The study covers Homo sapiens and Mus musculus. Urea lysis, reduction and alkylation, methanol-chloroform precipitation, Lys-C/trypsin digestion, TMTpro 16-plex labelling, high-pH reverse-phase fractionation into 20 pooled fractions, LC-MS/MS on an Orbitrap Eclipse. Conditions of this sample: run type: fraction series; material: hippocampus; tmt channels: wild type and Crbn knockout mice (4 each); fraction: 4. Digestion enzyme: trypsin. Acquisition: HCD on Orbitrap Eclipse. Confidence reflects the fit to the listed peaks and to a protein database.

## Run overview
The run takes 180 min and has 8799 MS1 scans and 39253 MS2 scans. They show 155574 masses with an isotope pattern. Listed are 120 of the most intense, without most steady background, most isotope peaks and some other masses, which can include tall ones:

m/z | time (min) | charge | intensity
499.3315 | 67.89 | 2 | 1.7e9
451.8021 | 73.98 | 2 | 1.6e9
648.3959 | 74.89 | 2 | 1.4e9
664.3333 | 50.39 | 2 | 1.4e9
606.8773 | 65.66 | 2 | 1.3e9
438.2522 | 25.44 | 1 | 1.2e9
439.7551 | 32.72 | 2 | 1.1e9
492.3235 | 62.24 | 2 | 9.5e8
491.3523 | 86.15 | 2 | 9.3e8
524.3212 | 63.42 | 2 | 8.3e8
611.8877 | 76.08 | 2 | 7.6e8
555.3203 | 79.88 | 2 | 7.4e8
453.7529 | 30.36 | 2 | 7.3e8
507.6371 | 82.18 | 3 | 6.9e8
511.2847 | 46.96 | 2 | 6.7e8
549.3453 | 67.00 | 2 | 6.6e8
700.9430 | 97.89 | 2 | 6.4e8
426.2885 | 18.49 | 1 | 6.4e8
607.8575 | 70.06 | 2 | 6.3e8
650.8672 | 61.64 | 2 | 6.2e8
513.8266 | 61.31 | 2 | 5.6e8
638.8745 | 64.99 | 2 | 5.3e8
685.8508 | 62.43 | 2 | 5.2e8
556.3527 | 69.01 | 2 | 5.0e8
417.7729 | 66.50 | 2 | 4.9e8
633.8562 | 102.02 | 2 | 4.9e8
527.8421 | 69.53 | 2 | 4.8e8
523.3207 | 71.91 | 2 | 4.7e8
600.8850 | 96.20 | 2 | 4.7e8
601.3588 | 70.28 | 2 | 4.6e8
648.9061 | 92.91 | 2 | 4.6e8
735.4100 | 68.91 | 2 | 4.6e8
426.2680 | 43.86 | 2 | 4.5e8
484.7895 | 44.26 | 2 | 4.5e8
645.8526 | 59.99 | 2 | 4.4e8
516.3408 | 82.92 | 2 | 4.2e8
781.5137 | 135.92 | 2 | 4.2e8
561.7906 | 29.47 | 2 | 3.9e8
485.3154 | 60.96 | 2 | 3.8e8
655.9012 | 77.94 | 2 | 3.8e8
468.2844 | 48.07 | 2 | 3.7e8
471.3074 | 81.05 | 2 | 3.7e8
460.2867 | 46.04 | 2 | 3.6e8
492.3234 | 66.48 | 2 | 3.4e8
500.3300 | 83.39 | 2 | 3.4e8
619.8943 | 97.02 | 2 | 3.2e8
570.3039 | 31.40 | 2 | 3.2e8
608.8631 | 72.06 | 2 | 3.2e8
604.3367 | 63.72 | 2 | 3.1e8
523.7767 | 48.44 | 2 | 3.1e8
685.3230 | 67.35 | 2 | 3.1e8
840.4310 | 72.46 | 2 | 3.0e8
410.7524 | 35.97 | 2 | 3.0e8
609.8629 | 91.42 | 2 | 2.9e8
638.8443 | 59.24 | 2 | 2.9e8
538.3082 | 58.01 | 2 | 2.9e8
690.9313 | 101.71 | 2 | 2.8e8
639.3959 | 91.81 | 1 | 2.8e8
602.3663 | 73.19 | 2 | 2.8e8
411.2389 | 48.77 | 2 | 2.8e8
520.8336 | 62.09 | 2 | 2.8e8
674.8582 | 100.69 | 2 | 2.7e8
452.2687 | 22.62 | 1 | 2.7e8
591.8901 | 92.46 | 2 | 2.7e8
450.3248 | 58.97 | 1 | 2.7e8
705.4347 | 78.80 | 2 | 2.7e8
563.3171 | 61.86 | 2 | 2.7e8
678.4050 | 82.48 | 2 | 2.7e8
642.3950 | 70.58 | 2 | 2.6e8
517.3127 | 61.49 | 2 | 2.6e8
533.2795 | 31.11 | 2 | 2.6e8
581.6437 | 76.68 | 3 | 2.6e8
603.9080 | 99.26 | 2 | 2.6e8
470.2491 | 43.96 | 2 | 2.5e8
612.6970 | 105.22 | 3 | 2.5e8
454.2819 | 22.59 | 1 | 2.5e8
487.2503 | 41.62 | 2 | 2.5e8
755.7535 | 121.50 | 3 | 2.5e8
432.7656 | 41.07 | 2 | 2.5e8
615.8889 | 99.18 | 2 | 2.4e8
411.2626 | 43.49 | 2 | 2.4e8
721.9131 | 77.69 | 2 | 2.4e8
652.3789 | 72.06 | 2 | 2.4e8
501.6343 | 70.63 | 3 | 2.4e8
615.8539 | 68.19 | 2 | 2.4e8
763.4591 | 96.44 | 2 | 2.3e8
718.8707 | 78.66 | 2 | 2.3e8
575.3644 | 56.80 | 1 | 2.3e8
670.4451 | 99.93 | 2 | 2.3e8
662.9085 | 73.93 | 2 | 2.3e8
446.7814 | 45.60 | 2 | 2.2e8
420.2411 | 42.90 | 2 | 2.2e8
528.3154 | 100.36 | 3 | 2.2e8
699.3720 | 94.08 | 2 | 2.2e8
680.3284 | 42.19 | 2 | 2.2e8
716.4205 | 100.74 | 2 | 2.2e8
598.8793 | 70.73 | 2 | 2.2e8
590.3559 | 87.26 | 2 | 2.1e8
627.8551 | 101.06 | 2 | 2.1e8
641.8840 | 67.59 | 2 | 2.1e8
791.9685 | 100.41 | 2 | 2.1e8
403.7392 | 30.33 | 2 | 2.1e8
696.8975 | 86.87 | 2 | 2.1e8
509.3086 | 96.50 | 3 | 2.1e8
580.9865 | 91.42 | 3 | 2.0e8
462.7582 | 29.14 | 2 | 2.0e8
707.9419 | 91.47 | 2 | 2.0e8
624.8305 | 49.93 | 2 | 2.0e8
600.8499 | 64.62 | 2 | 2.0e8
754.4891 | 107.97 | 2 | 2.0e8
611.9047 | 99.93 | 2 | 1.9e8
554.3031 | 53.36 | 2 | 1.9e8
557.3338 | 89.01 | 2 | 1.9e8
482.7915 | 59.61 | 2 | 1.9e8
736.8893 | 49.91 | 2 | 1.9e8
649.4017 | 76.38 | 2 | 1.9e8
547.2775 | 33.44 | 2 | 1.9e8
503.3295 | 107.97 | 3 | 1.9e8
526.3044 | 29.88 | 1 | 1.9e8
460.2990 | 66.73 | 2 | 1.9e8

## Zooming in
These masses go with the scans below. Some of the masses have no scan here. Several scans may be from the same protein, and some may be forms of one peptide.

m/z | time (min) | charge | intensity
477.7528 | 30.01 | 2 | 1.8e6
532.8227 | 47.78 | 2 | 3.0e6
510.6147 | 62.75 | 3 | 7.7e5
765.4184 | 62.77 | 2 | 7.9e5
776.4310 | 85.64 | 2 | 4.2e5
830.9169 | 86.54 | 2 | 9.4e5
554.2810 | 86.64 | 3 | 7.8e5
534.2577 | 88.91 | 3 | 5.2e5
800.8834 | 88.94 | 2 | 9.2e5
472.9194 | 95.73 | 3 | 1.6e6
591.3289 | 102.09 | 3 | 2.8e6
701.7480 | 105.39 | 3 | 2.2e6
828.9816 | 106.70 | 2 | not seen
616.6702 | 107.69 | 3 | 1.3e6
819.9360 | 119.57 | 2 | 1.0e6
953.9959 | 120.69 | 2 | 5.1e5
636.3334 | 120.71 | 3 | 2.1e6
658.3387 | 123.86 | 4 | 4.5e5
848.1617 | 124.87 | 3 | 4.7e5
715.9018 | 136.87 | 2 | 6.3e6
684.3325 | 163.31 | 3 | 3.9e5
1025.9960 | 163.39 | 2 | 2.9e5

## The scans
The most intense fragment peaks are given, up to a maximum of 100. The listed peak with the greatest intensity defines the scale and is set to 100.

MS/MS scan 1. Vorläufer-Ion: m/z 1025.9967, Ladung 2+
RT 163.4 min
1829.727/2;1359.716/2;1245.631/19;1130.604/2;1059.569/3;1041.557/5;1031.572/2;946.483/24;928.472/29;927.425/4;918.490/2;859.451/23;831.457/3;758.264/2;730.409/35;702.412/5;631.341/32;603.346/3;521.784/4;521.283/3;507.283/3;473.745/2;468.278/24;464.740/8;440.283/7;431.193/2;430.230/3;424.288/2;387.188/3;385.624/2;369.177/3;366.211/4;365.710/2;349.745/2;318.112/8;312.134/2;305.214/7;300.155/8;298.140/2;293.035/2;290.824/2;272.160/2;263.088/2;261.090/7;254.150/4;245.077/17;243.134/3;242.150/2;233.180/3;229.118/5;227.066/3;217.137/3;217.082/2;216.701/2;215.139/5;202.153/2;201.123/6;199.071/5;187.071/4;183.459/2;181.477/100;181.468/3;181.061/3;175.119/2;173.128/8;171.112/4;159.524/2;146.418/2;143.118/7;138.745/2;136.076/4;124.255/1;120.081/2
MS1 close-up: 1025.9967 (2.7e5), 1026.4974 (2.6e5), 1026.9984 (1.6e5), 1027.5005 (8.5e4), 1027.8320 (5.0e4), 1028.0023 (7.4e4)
Match: [TMTpro]-YYVESIADLMEGLED - very high
What each peak is:
263.088: y2
468.278: b1
631.341: b2
730.409: b3
859.451: b4
946.483: b5
1059.569: b6
1130.604: b7
1245.631: b8
245.077: y2-H2O
928.472: b5-H2O
1041.557: b6-H2O
440.283: a1
603.346: a2
702.412: a3
831.457: a4
918.490: a5
1031.572: a6
143.118: internal-GL-CO
171.112: internal-GL
173.128: internal-SI-CO
187.071: internal-AD
199.071: internal-ES-H2O
201.123: internal-SI
215.139: internal-LE-CO
217.082: internal-ES
229.118: internal-VE
243.134: internal-LE
254.150: internal-SIA-H2O
261.090: internal-ME
272.160: internal-SIA
300.155: internal-IAD
318.112: internal-MEG
387.188: internal-SIAD
431.193: internal-ADLM
136.076: imm Y
305.214: whole tag

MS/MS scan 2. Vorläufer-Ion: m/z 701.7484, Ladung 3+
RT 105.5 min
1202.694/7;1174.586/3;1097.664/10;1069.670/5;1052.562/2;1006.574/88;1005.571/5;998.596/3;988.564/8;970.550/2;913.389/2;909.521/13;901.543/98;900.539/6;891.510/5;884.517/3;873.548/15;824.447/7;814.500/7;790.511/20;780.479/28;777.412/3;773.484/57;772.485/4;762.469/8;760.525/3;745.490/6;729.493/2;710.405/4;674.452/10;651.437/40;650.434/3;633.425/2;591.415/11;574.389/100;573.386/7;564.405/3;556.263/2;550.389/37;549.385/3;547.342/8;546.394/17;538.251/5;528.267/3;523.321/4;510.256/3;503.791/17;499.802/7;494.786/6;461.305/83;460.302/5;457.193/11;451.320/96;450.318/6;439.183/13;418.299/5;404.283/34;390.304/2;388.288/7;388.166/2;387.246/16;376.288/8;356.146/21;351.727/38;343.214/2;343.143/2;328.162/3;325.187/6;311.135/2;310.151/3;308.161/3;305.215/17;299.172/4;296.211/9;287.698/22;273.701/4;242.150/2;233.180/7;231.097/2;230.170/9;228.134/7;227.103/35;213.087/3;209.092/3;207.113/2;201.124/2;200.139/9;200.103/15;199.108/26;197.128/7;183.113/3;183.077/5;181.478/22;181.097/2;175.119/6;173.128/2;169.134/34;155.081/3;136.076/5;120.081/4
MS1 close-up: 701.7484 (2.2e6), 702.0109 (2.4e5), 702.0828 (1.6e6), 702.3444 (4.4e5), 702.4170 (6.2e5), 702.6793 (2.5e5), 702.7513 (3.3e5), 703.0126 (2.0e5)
Match: [TMTpro]-VGLQAQPVPEETVK[TMTpro] - very high
What each peak is:
451.320: y1
550.389: y2
651.437: y3
780.479: y4
909.521: y5
1006.574: y6
503.791: y6++
1202.694: y8
404.283: b1
461.305: b2
574.389: b3
773.484: b5
901.543: b6
998.596: b7
1097.664: b8
633.425: y3-H2O
762.469: y4-H2O
891.510: y5-H2O
988.564: y6-H2O
494.786: y6-H2O++
884.517: b6-NH3
376.288: a1
546.394: a3
745.490: a5
873.548: a6
1069.670: a8
169.134: internal-PV-CO
173.128: internal-TV-CO
183.113: internal-TV-H2O
197.128: internal-PV
199.108: internal-PE-CO
200.103: internal-QA
201.124: internal-TV
209.092: internal-PE-H2O
213.087: internal-ET-H2O
227.103: internal-PE
231.097: internal-ET
242.150: internal-LQ
299.172: internal-GLQ
325.187: internal-QPV
328.162: internal-QAQ
356.146: internal-PEE
457.193: internal-PEET
556.263: internal-PEETV
305.215: whole tag

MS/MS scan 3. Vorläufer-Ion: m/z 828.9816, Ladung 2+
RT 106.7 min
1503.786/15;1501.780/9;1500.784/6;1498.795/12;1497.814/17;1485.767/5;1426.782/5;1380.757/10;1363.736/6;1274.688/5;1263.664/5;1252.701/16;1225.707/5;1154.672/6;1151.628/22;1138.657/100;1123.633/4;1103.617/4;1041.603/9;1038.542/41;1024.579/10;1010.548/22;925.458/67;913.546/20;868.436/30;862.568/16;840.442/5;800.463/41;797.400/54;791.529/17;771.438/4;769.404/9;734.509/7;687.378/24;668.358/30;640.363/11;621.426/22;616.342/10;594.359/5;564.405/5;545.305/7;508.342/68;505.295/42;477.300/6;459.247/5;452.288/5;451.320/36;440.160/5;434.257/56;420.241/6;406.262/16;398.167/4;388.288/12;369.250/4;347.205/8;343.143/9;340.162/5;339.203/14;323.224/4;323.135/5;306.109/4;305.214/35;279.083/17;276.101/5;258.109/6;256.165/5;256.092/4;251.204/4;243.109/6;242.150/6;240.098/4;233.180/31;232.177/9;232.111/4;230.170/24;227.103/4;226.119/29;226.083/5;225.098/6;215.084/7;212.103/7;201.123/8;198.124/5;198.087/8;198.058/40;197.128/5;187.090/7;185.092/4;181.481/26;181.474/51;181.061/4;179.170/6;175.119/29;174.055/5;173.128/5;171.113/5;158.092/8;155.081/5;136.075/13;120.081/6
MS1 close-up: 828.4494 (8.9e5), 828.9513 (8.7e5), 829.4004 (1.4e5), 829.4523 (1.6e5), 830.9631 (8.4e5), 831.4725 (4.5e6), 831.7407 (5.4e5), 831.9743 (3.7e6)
Match: not identified

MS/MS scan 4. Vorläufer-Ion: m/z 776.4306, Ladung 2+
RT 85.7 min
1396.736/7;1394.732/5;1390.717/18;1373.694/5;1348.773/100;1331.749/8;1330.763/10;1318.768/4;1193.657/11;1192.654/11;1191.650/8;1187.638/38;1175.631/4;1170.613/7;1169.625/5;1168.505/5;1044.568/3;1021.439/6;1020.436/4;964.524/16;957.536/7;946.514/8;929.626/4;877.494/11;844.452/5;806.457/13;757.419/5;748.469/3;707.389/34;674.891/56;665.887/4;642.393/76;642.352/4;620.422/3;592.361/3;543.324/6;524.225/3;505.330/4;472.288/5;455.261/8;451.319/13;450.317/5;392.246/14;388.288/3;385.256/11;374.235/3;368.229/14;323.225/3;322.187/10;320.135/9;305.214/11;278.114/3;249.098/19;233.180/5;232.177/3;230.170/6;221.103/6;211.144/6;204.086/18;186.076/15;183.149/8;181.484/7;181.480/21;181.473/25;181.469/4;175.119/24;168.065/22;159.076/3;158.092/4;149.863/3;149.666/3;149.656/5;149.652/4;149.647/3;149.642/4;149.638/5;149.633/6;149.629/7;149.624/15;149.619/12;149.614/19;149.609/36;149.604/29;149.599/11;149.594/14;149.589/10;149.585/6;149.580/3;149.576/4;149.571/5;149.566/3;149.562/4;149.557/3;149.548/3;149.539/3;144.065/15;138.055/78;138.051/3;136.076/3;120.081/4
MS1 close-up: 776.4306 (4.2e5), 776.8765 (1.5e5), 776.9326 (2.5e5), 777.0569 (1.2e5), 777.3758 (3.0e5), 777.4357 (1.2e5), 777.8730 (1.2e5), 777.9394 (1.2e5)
Match: [TMTpro]-SISDVASPIR with O-linked sugar of composition HexNAc1 (+203.079 Da); the site is not settled - high
What each peak is:
175.119: y1
385.256: y3
472.288: y4
543.324: y5
642.393: y6
757.419: y7
844.452: y8
957.536: y9
392.246: b1
505.330: b2
592.361: b3
707.389: b4
806.457: b5
877.494: b6
964.524: b7
158.092: y1-NH3
368.229: y3-NH3
455.261: y4-NH3
946.514: b7-H2O
138.055: HexNAc fragment
144.065: HexNAc fragment
168.065: HexNAc-2H2O
186.076: HexNAc-H2O
204.086: HexNAc
674.891: Y0++
1348.773: Y0
159.076: internal-AS
183.149: internal-PI-CO
211.144: internal-PI
305.214: whole tag

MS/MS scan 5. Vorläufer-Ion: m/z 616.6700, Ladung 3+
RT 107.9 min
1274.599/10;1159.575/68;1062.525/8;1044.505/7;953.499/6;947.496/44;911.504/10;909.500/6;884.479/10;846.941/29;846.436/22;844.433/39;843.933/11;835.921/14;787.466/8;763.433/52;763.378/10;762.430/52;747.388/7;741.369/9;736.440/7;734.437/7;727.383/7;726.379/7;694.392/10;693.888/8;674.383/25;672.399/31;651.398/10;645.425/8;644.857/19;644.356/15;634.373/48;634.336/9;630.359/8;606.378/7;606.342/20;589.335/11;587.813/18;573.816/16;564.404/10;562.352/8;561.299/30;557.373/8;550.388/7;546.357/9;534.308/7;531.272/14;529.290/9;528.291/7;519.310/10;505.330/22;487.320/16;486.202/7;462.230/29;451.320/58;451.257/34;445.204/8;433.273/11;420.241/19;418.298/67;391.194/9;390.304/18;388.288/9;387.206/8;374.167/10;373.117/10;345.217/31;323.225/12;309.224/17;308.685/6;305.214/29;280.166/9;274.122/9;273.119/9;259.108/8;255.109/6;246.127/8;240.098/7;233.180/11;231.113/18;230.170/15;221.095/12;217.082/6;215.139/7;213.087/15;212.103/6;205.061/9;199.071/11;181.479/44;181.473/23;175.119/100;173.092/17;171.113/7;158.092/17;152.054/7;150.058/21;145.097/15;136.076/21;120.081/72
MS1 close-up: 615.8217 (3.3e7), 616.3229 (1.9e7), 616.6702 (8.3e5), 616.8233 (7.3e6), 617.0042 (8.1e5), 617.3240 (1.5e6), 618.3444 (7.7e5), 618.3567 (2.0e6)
Match: [TMTpro]-LRDPDC[Carbamidomethyl]LLVATDR - very high
What each peak is:
175.119: y1
391.194: y3
462.230: y4
561.299: y5
674.383: y6
787.466: y7
947.496: y8
1062.525: y9
1159.575: y10
1274.599: y11
418.298: b1
345.217: b3++
451.257: b5++
531.272: b6++
587.813: b7++
644.356: b8++
693.888: b9++
158.092: y1-NH3
273.119: y2-NH3
374.167: y3-NH3
445.204: y4-NH3
557.373: b2-NH3
672.399: b3-NH3
884.479: b5-NH3
1044.505: b6-NH3
390.304: a1
373.117: internal-PDC[Carbamidomethyl]
387.206: internal-C[Carbamidomethyl]LL
486.202: internal-PDC[Carbamidomethyl]L
305.214: whole tag
644.857: b8++ 13C
694.392: b9++ 13C

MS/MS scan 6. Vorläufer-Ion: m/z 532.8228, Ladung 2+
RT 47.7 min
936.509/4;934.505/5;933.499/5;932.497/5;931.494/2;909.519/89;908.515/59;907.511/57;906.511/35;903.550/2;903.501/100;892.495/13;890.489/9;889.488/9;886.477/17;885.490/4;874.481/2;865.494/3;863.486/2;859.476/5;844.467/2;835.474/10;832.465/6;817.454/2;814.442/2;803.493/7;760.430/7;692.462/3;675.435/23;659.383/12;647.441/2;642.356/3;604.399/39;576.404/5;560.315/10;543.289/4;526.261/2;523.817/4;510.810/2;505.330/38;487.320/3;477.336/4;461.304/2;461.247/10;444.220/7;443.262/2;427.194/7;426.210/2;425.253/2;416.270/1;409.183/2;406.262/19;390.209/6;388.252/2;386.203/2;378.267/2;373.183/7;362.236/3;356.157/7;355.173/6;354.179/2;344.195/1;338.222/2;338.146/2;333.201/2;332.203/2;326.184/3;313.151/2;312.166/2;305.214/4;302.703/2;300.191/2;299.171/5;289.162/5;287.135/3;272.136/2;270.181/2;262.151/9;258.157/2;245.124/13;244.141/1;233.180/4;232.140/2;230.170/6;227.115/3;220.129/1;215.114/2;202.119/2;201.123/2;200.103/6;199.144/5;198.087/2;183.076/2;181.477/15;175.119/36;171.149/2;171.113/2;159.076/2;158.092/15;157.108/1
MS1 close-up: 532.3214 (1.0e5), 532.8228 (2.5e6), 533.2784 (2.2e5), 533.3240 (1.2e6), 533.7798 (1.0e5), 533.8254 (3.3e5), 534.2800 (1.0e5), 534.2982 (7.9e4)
Match: [TMTpro]-TVVAQSR - very high
What each peak is:
175.119: y1
262.151: y2
390.209: y3
461.247: y4
560.315: y5
659.383: y6
406.262: b1
505.330: b2
604.399: b3
675.435: b4
803.493: b5
157.108: y1-H2O
158.092: y1-NH3
244.141: y2-H2O
245.124: y2-NH3
373.183: y3-NH3
444.220: y4-NH3
543.289: y5-NH3
642.356: y6-NH3
487.320: b2-H2O
378.267: a1
477.336: a2
576.404: a3
647.441: a4
523.817: precursor-H2O++
270.181: internal-VVA
287.135: internal-AQS
299.171: internal-VAQ
386.203: internal-VAQS
305.214: whole tag

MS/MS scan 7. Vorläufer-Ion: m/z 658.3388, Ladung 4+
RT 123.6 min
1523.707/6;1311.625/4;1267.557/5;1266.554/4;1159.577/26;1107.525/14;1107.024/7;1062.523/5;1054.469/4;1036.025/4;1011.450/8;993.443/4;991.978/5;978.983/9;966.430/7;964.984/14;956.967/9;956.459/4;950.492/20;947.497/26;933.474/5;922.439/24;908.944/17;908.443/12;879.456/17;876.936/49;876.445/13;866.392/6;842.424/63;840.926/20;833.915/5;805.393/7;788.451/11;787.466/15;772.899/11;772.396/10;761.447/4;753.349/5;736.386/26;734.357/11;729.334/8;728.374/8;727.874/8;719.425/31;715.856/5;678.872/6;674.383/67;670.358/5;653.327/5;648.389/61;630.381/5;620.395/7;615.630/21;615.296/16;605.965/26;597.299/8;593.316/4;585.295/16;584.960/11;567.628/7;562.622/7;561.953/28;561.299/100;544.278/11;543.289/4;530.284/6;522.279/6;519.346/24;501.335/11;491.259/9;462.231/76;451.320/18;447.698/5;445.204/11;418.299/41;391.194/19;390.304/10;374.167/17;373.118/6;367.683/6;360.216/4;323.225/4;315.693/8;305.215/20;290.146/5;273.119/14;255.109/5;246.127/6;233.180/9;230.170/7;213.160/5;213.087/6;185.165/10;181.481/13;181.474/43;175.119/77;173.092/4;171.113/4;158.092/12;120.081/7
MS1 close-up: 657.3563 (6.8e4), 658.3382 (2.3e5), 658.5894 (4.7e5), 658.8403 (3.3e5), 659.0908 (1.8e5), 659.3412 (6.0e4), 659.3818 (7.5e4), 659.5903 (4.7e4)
Compared with scan 5, the neutral mass is about 782.34 Da heavier. Shared peaks include that scan's y3, y4, y5, y6, y7, y8, y9 and y10. Shifted by that mass, divided by the ion's charge: that scan's b3++ to 736.386 (b10++ here), b5++ to 842.424 (b12++ here), b6++ to 922.439 (b13++ here), b7++ to 978.983 (b14++ here).
Match: [TMTpro]-LTEAC[Carbamidomethyl]AHLRDPDC[Carbamidomethyl]LLVATDR - very high
What each peak is:
175.119: y1
290.146: y2
391.194: y3
462.231: y4
561.299: y5
674.383: y6
787.466: y7
947.497: y8
1062.523: y9
1159.577: y10
715.856: y12++
772.396: y13++
840.926: y14++
876.445: y15++
956.459: y16++
991.978: y17++
1107.024: y19++
418.299: b1
519.346: b2
648.389: b3
719.425: b4
879.456: b5
950.492: b6
544.278: b7++
678.872: b9++
736.386: b10++
491.259: b10+++
842.424: b12++
561.953: b12+++
922.439: b13++
615.296: b13+++
978.983: b14++
158.092: y1-NH3
273.119: y2-NH3
374.167: y3-NH3
445.204: y4-NH3
543.289: y5-H2O
501.335: b2-H2O
630.381: b3-H2O
670.358: b9-NH3++
727.874: b10-NH3++
833.915: b12-NH3++
390.304: a1
620.395: a3
171.113: internal-VA
173.092: internal-AT
185.165: internal-LV-CO
213.087: internal-DP
213.160: internal-LV
373.118: internal-PDC[Carbamidomethyl]
522.279: internal-HLRD
305.215: whole tag
615.630: b13+++ 13C
728.374: b10-NH3++ 13C
772.899: y13++ 13C
956.967: y16++ 13C
1107.525: y19++ 13C

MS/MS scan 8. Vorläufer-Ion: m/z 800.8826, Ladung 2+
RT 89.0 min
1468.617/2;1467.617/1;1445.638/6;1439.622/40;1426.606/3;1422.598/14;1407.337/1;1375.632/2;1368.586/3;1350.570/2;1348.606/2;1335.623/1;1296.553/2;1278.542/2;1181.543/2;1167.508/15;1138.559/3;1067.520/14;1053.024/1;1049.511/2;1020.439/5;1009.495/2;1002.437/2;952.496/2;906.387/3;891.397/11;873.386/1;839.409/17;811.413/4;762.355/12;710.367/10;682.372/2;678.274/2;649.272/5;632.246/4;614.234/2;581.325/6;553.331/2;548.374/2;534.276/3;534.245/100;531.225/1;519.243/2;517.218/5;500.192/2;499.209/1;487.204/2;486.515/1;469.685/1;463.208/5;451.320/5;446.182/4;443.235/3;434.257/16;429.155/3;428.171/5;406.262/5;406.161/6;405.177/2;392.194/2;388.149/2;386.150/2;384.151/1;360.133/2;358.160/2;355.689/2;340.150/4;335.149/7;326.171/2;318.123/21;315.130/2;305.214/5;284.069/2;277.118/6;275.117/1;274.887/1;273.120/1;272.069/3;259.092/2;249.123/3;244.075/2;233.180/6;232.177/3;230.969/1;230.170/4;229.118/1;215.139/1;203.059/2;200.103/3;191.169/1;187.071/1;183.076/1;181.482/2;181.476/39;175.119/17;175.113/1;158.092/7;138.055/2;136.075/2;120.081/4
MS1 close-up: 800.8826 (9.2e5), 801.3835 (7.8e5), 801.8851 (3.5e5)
Match: [TMTpro]-EFEELDAQC[Carbamidomethyl]R - very high
What each peak is:
175.119: y1
335.149: y2
463.208: y3
534.245: y4
649.272: y5
762.355: y6
891.397: y7
1020.439: y8
1167.508: y9
434.257: b1
581.325: b2
710.367: b3
839.409: b4
952.496: b5
1067.520: b6
1138.559: b7
158.092: y1-NH3
318.123: y2-NH3
446.182: y3-NH3
517.218: y4-NH3
632.246: y5-NH3
873.386: y7-H2O
1002.437: y8-H2O
1049.511: b6-H2O
406.262: a1
553.331: a2
682.372: a3
811.413: a4
187.071: internal-DA
200.103: internal-AQ
229.118: internal-LD
249.123: internal-FE-CO
259.092: internal-EE
277.118: internal-FE
315.130: internal-DAQ
340.150: internal-ELD-H2O
358.160: internal-ELD
360.133: internal-AQC[Carbamidomethyl]
388.149: internal-FEE-H2O
406.161: internal-FEE
487.204: internal-EELD
519.243: internal-FEEL
120.081: imm F
305.214: whole tag

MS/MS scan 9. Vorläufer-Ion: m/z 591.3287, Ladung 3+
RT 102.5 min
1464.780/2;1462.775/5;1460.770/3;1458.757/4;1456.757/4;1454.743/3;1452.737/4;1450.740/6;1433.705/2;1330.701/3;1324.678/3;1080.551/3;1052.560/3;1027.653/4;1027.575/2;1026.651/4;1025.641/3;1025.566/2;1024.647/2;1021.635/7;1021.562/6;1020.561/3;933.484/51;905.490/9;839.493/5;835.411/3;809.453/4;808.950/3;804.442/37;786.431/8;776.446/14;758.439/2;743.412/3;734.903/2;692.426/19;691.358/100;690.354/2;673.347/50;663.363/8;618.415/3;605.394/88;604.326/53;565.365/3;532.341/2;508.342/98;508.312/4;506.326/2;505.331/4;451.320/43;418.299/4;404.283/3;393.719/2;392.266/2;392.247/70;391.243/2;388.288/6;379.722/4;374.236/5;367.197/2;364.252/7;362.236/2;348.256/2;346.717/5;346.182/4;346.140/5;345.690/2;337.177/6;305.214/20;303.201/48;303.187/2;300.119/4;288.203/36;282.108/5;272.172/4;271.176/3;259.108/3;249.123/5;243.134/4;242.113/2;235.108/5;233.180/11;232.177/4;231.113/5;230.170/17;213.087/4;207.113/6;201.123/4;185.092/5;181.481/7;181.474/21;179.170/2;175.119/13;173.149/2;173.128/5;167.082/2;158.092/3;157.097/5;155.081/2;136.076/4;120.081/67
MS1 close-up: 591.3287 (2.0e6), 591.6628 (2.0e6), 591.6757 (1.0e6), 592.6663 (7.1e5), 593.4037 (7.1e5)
Match: [TMTpro]-SPDSLEFSPGK[TMTpro] - very high
What each peak is:
451.320: y1
508.342: y2
605.394: y3
303.201: y3++
692.426: y4
346.717: y4++
839.493: y5
392.247: b1
604.326: b3
691.358: b4
804.442: b5
933.484: b6
1080.551: b7
673.347: b4-H2O
786.431: b5-H2O
364.252: a1
663.363: a4
776.446: a5
905.490: a6
1052.560: a7
155.081: internal-PG
157.097: internal-SP-CO
167.082: internal-SP-H2O
173.128: internal-SL-CO
185.092: internal-SP
201.123: internal-SL
207.113: internal-FS-CO
213.087: internal-PD
235.108: internal-FS
242.113: internal-SPG
243.134: internal-LE
282.108: internal-PDS-H2O
300.119: internal-PDS
120.081: imm F
305.214: whole tag

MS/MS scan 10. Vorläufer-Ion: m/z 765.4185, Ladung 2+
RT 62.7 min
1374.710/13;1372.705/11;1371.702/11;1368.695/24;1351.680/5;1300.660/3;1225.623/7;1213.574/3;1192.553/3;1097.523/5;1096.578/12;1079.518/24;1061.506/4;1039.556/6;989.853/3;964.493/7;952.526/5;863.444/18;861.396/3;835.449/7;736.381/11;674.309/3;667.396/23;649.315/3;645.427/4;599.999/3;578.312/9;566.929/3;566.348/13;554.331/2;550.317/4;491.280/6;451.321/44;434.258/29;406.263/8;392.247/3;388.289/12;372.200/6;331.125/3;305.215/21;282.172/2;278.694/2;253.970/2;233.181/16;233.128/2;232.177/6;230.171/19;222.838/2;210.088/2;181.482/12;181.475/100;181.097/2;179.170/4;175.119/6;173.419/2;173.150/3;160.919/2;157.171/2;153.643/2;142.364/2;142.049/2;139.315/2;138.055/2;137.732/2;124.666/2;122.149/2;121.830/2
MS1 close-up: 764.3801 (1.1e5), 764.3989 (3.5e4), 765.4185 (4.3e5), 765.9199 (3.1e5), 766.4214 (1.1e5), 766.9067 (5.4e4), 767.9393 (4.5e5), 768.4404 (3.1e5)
Match: [TMTpro]-EGSGEVTDK[TMTpro] - very high
What each peak is:
451.321: y1
566.348: y2
667.396: y3
952.526: y6
1039.556: y7
1096.578: y8
434.258: b1
491.280: b2
578.312: b3
863.444: b6
964.493: b7
1079.518: b8
1061.506: b8-H2O
406.263: a1
550.317: a3
835.449: a6
331.125: internal-GSGE
305.215: whole tag

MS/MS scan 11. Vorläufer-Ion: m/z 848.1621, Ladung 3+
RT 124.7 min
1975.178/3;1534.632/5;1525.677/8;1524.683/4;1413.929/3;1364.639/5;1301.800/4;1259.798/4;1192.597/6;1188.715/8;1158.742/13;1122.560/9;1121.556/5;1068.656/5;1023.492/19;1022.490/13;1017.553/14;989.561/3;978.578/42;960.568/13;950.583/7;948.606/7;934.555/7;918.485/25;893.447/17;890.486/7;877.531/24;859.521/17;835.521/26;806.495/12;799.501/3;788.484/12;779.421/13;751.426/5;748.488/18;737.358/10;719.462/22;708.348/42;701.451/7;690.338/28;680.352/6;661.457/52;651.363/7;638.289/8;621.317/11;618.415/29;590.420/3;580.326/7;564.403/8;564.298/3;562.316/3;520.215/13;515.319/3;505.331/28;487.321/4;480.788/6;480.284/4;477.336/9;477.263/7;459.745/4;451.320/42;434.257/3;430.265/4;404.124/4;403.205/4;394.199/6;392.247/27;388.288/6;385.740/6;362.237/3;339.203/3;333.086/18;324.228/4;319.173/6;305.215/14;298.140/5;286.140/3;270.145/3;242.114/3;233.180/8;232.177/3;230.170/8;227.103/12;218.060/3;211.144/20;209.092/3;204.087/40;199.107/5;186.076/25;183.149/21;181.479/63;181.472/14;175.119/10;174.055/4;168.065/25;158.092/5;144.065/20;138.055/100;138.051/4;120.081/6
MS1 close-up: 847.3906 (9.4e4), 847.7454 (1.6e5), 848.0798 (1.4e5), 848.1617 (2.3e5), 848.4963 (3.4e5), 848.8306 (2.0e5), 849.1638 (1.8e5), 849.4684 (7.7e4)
Match: [TMTpro]-SIITSATPLISSPLK[TMTpro] and O-linked sugar of composition HexNAc2 (+406.159 Da), position not fixed by the fragments - high
What each peak is:
451.320: y1
564.403: y2
661.457: y3
748.488: y4
835.521: y5
948.606: y6
1158.742: y8
1259.798: y9
392.247: b1
505.331: b2
618.415: b3
719.462: b4
806.495: b5
877.531: b6
978.578: b7
1188.715: b9
1301.800: b10
487.321: b2-H2O
701.451: b4-H2O
788.484: b5-H2O
859.521: b6-H2O
960.568: b7-H2O
477.336: a2
590.420: a3
950.583: a7
138.055: HexNAc fragment
144.065: HexNAc fragment
168.065: HexNAc-2H2O
186.076: HexNAc-H2O
204.087: HexNAc
1068.656: Y0++
183.149: internal-PL-CO
199.107: internal-TP
211.144: internal-PL
270.145: internal-ATP
324.228: internal-PLI
305.215: whole tag

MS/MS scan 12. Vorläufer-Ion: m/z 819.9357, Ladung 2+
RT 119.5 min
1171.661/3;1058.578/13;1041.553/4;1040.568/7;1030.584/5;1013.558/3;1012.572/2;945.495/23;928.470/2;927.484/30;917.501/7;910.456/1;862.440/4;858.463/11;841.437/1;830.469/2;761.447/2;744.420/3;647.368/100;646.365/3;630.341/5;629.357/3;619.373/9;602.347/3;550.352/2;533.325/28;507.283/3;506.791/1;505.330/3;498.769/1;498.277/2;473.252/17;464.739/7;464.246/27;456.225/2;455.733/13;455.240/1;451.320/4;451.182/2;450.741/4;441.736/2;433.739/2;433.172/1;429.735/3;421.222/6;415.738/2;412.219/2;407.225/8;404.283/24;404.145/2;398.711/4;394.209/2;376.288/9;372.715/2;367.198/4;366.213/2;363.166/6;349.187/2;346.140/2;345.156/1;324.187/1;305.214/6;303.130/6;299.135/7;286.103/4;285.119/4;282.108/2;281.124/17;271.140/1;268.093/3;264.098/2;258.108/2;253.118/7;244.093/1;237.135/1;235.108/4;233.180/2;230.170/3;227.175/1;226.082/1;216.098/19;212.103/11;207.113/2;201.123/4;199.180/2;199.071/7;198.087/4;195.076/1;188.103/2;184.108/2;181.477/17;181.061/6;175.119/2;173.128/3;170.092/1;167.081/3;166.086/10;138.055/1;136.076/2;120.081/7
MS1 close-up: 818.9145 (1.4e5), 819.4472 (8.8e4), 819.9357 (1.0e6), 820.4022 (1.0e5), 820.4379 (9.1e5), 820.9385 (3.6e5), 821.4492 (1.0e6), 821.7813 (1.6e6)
Match: [TMTpro]-VENPNSLISQSF - very high
What each peak is:
166.086: y1
253.118: y2
404.283: b1
533.325: b2
647.368: b3
744.420: b4
858.463: b5
945.495: b6
1058.578: b7
1171.661: b8
235.108: y2-H2O
363.166: y3-H2O
451.182: y4-NH3
629.357: b3-H2O
630.341: b3-NH3
841.437: b5-NH3
927.484: b6-H2O
928.470: b6-NH3
1040.568: b7-H2O
1041.553: b7-NH3
376.288: a1
505.330: a2
619.373: a3
830.469: a5
917.501: a6
1030.584: a7
173.128: internal-SL-CO
184.108: internal-NP-CO
188.103: internal-SQ-CO
198.087: internal-SQ-H2O
199.180: internal-LI-CO
201.123: internal-SL
212.103: internal-NP
216.098: internal-SQ
226.082: internal-EN-H2O
227.175: internal-LI
244.093: internal-EN
281.124: internal-PNS-H2O
285.119: internal-SQS-H2O
299.135: internal-PNS
303.130: internal-SQS
412.219: internal-PNSL
120.081: imm F
305.214: whole tag

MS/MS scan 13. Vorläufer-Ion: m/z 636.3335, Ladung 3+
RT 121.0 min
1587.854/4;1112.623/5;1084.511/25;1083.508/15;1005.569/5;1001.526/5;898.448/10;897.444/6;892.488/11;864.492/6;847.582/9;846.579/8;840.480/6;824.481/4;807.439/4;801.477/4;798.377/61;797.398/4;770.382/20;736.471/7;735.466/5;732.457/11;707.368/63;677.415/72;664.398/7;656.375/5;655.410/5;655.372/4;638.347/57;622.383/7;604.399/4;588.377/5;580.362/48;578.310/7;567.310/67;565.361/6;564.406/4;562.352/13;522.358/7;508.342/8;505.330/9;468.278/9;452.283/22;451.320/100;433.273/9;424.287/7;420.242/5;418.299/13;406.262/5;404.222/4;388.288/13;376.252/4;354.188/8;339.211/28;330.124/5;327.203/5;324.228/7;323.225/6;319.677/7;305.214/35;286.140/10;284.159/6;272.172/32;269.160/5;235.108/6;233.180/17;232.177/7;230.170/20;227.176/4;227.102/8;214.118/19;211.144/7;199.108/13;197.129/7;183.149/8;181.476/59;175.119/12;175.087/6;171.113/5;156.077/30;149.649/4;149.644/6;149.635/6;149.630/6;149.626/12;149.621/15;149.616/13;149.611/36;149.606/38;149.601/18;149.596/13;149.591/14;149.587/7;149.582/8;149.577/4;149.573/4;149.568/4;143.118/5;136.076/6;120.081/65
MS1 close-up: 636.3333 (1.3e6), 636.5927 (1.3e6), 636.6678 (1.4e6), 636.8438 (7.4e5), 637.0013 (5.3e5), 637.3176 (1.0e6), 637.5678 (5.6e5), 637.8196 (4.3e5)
Match: [TMTpro]-FDAC[Carbamidomethyl]VADFPEK[TMTpro] - very high
What each peak is:
451.320: y1
580.362: y2
677.415: y3
339.211: y3++
824.481: y4
452.283: b1
567.310: b2
638.347: b3
798.377: b4
897.444: b5
1083.508: b7
562.352: y2-H2O
424.287: a1
770.382: a4
286.140: internal-VAD
120.081: imm F
305.214: whole tag

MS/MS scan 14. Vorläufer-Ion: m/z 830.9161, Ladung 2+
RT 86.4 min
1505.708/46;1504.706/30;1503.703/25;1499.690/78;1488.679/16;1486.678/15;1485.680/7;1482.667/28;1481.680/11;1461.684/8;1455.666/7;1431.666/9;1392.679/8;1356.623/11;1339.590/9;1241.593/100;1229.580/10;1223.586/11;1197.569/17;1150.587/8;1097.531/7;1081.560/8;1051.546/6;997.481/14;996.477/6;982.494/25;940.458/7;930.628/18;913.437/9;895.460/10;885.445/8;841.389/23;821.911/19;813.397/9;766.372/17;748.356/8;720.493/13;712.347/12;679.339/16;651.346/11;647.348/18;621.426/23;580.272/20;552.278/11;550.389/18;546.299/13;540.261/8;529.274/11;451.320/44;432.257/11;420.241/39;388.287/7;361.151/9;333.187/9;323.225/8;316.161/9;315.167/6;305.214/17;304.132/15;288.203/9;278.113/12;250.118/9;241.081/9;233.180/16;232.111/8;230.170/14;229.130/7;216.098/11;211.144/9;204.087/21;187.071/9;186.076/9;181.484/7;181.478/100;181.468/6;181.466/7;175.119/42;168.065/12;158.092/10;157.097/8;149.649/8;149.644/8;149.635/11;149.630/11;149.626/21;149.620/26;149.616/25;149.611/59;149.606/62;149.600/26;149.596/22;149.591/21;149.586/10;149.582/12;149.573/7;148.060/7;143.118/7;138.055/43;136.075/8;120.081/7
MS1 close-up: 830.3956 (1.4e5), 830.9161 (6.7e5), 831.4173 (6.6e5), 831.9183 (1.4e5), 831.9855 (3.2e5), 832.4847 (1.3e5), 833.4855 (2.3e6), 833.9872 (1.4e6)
Match: [TMTpro]-DC[Carbamidomethyl]VSFTTNVSAR - very high
What each peak is:
175.119: y1
333.187: y3
432.257: y4
546.299: y5
647.348: y6
895.460: y8
982.494: y9
1081.560: y10
1241.593: y11
420.241: b1
580.272: b2
679.339: b3
766.372: b4
913.437: b5
1229.580: b8
158.092: y1-NH3
229.130: y2-NH3
316.161: y3-NH3
529.274: y5-NH3
1223.586: y11-H2O
748.356: b4-H2O
996.477: b6-H2O
1097.531: b7-H2O
552.278: a2
651.346: a3
885.445: a5
821.911: precursor-H2O++
315.167: internal-TNV
120.081: imm F
305.214: whole tag

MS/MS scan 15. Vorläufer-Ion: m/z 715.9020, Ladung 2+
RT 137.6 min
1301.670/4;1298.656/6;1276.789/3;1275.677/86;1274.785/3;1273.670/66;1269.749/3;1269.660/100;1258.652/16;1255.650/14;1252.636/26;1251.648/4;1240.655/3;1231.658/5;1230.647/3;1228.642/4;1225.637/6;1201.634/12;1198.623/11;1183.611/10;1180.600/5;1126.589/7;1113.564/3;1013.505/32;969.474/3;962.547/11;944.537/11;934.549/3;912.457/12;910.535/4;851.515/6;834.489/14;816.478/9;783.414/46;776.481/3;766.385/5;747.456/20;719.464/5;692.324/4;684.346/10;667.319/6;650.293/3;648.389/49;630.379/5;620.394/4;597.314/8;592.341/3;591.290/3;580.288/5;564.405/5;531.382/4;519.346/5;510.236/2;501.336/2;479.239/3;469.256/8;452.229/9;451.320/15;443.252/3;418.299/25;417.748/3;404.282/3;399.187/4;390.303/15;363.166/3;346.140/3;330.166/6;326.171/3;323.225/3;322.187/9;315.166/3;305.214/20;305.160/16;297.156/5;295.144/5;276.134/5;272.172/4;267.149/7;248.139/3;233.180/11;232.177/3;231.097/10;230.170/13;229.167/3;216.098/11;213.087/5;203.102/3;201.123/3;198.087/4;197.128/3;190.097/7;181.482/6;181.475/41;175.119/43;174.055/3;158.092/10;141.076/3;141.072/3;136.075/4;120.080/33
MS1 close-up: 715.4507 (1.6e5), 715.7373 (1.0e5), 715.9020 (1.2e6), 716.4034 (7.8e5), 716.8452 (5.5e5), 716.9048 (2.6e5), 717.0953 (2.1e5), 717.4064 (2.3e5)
Match: [TMTpro]-LTEVSQFFR - very high
What each peak is:
175.119: y1
322.187: y2
469.256: y3
597.314: y4
684.346: y5
783.414: y6
912.457: y7
1013.505: y8
418.299: b1
519.346: b2
648.389: b3
747.456: b4
834.489: b5
962.547: b6
158.092: y1-NH3
305.160: y2-NH3
452.229: y3-NH3
580.288: y4-NH3
667.319: y5-NH3
766.385: y6-NH3
501.336: b2-H2O
630.379: b3-H2O
816.478: b5-H2O
944.537: b6-H2O
390.303: a1
620.394: a3
719.464: a4
934.549: a6
297.156: internal-VSQ-H2O
315.166: internal-VSQ
330.166: internal-TEV
363.166: internal-SQF
510.236: internal-SQFF
120.080: imm F
305.214: whole tag

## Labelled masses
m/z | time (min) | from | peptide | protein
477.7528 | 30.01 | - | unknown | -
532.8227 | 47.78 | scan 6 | [TMTpro]-TVVAQSR | Ank3
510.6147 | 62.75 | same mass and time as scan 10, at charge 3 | [TMTpro]-EGSGEVTDK[TMTpro] | Ank3
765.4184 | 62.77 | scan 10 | [TMTpro]-EGSGEVTDK[TMTpro] | Ank3
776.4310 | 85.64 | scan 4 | [TMTpro]-SISDVASPIR with O-linked sugar of composition HexNAc1 (+203.079 Da); the site is not settled | Ank3
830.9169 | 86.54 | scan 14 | [TMTpro]-DC[Carbamidomethyl]VSFTTNVSAR | Ank3
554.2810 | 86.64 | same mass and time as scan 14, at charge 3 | [TMTpro]-DC[Carbamidomethyl]VSFTTNVSAR | Ank3
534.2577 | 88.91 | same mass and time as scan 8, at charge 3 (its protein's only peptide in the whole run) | [TMTpro]-EFEELDAQC[Carbamidomethyl]R | Ptpn2 (rests on one peptide)
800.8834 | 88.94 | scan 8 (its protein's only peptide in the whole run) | [TMTpro]-EFEELDAQC[Carbamidomethyl]R | Ptpn2 (rests on one peptide)
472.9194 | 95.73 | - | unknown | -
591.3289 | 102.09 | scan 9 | [TMTpro]-SPDSLEFSPGK[TMTpro] | Ank3
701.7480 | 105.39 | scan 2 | [TMTpro]-VGLQAQPVPEETVK[TMTpro] | Ank3
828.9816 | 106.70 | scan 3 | unknown | -
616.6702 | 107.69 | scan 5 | [TMTpro]-LRDPDC[Carbamidomethyl]LLVATDR | Pdxp
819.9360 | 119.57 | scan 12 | [TMTpro]-VENPNSLISQSF | Ank3
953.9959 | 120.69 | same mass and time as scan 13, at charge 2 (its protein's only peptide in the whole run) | [TMTpro]-FDAC[Carbamidomethyl]VADFPEK[TMTpro] | Snx17 (rests on one peptide)
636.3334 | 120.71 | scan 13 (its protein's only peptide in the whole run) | [TMTpro]-FDAC[Carbamidomethyl]VADFPEK[TMTpro] | Snx17 (rests on one peptide)
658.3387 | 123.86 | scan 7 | [TMTpro]-LTEAC[Carbamidomethyl]AHLRDPDC[Carbamidomethyl]LLVATDR | Pdxp
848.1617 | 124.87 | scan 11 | [TMTpro]-SIITSATPLISSPLK[TMTpro] with O-linked sugar of composition HexNAc2 (+406.159 Da) (unlocalised) | Ank3
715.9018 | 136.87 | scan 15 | [TMTpro]-LTEVSQFFR | Ank3
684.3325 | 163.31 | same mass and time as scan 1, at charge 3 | [TMTpro]-YYVESIADLMEGLED | Pdxp
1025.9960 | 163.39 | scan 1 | [TMTpro]-YYVESIADLMEGLED | Pdxp

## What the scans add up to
- Scans 1, 5 and 7: 3 peptides of Chronophin (Pdxp, P60487). These scans cover residues 155-174 and 278-292 of its 292 residues.
- Scans 2, 4, 6, 9, 10, 11, 12, 14 and 15: 9 peptides of 480-kDa ankyrinG (Ank3, W6PPR4). These scans cover residues 1177-1190, 1271-1282, 1562-1571, 1661-1675, 2578-2586, 2684-2690, 3034-3044, 3707-3715 and 4079-4090 of its 4332 residues.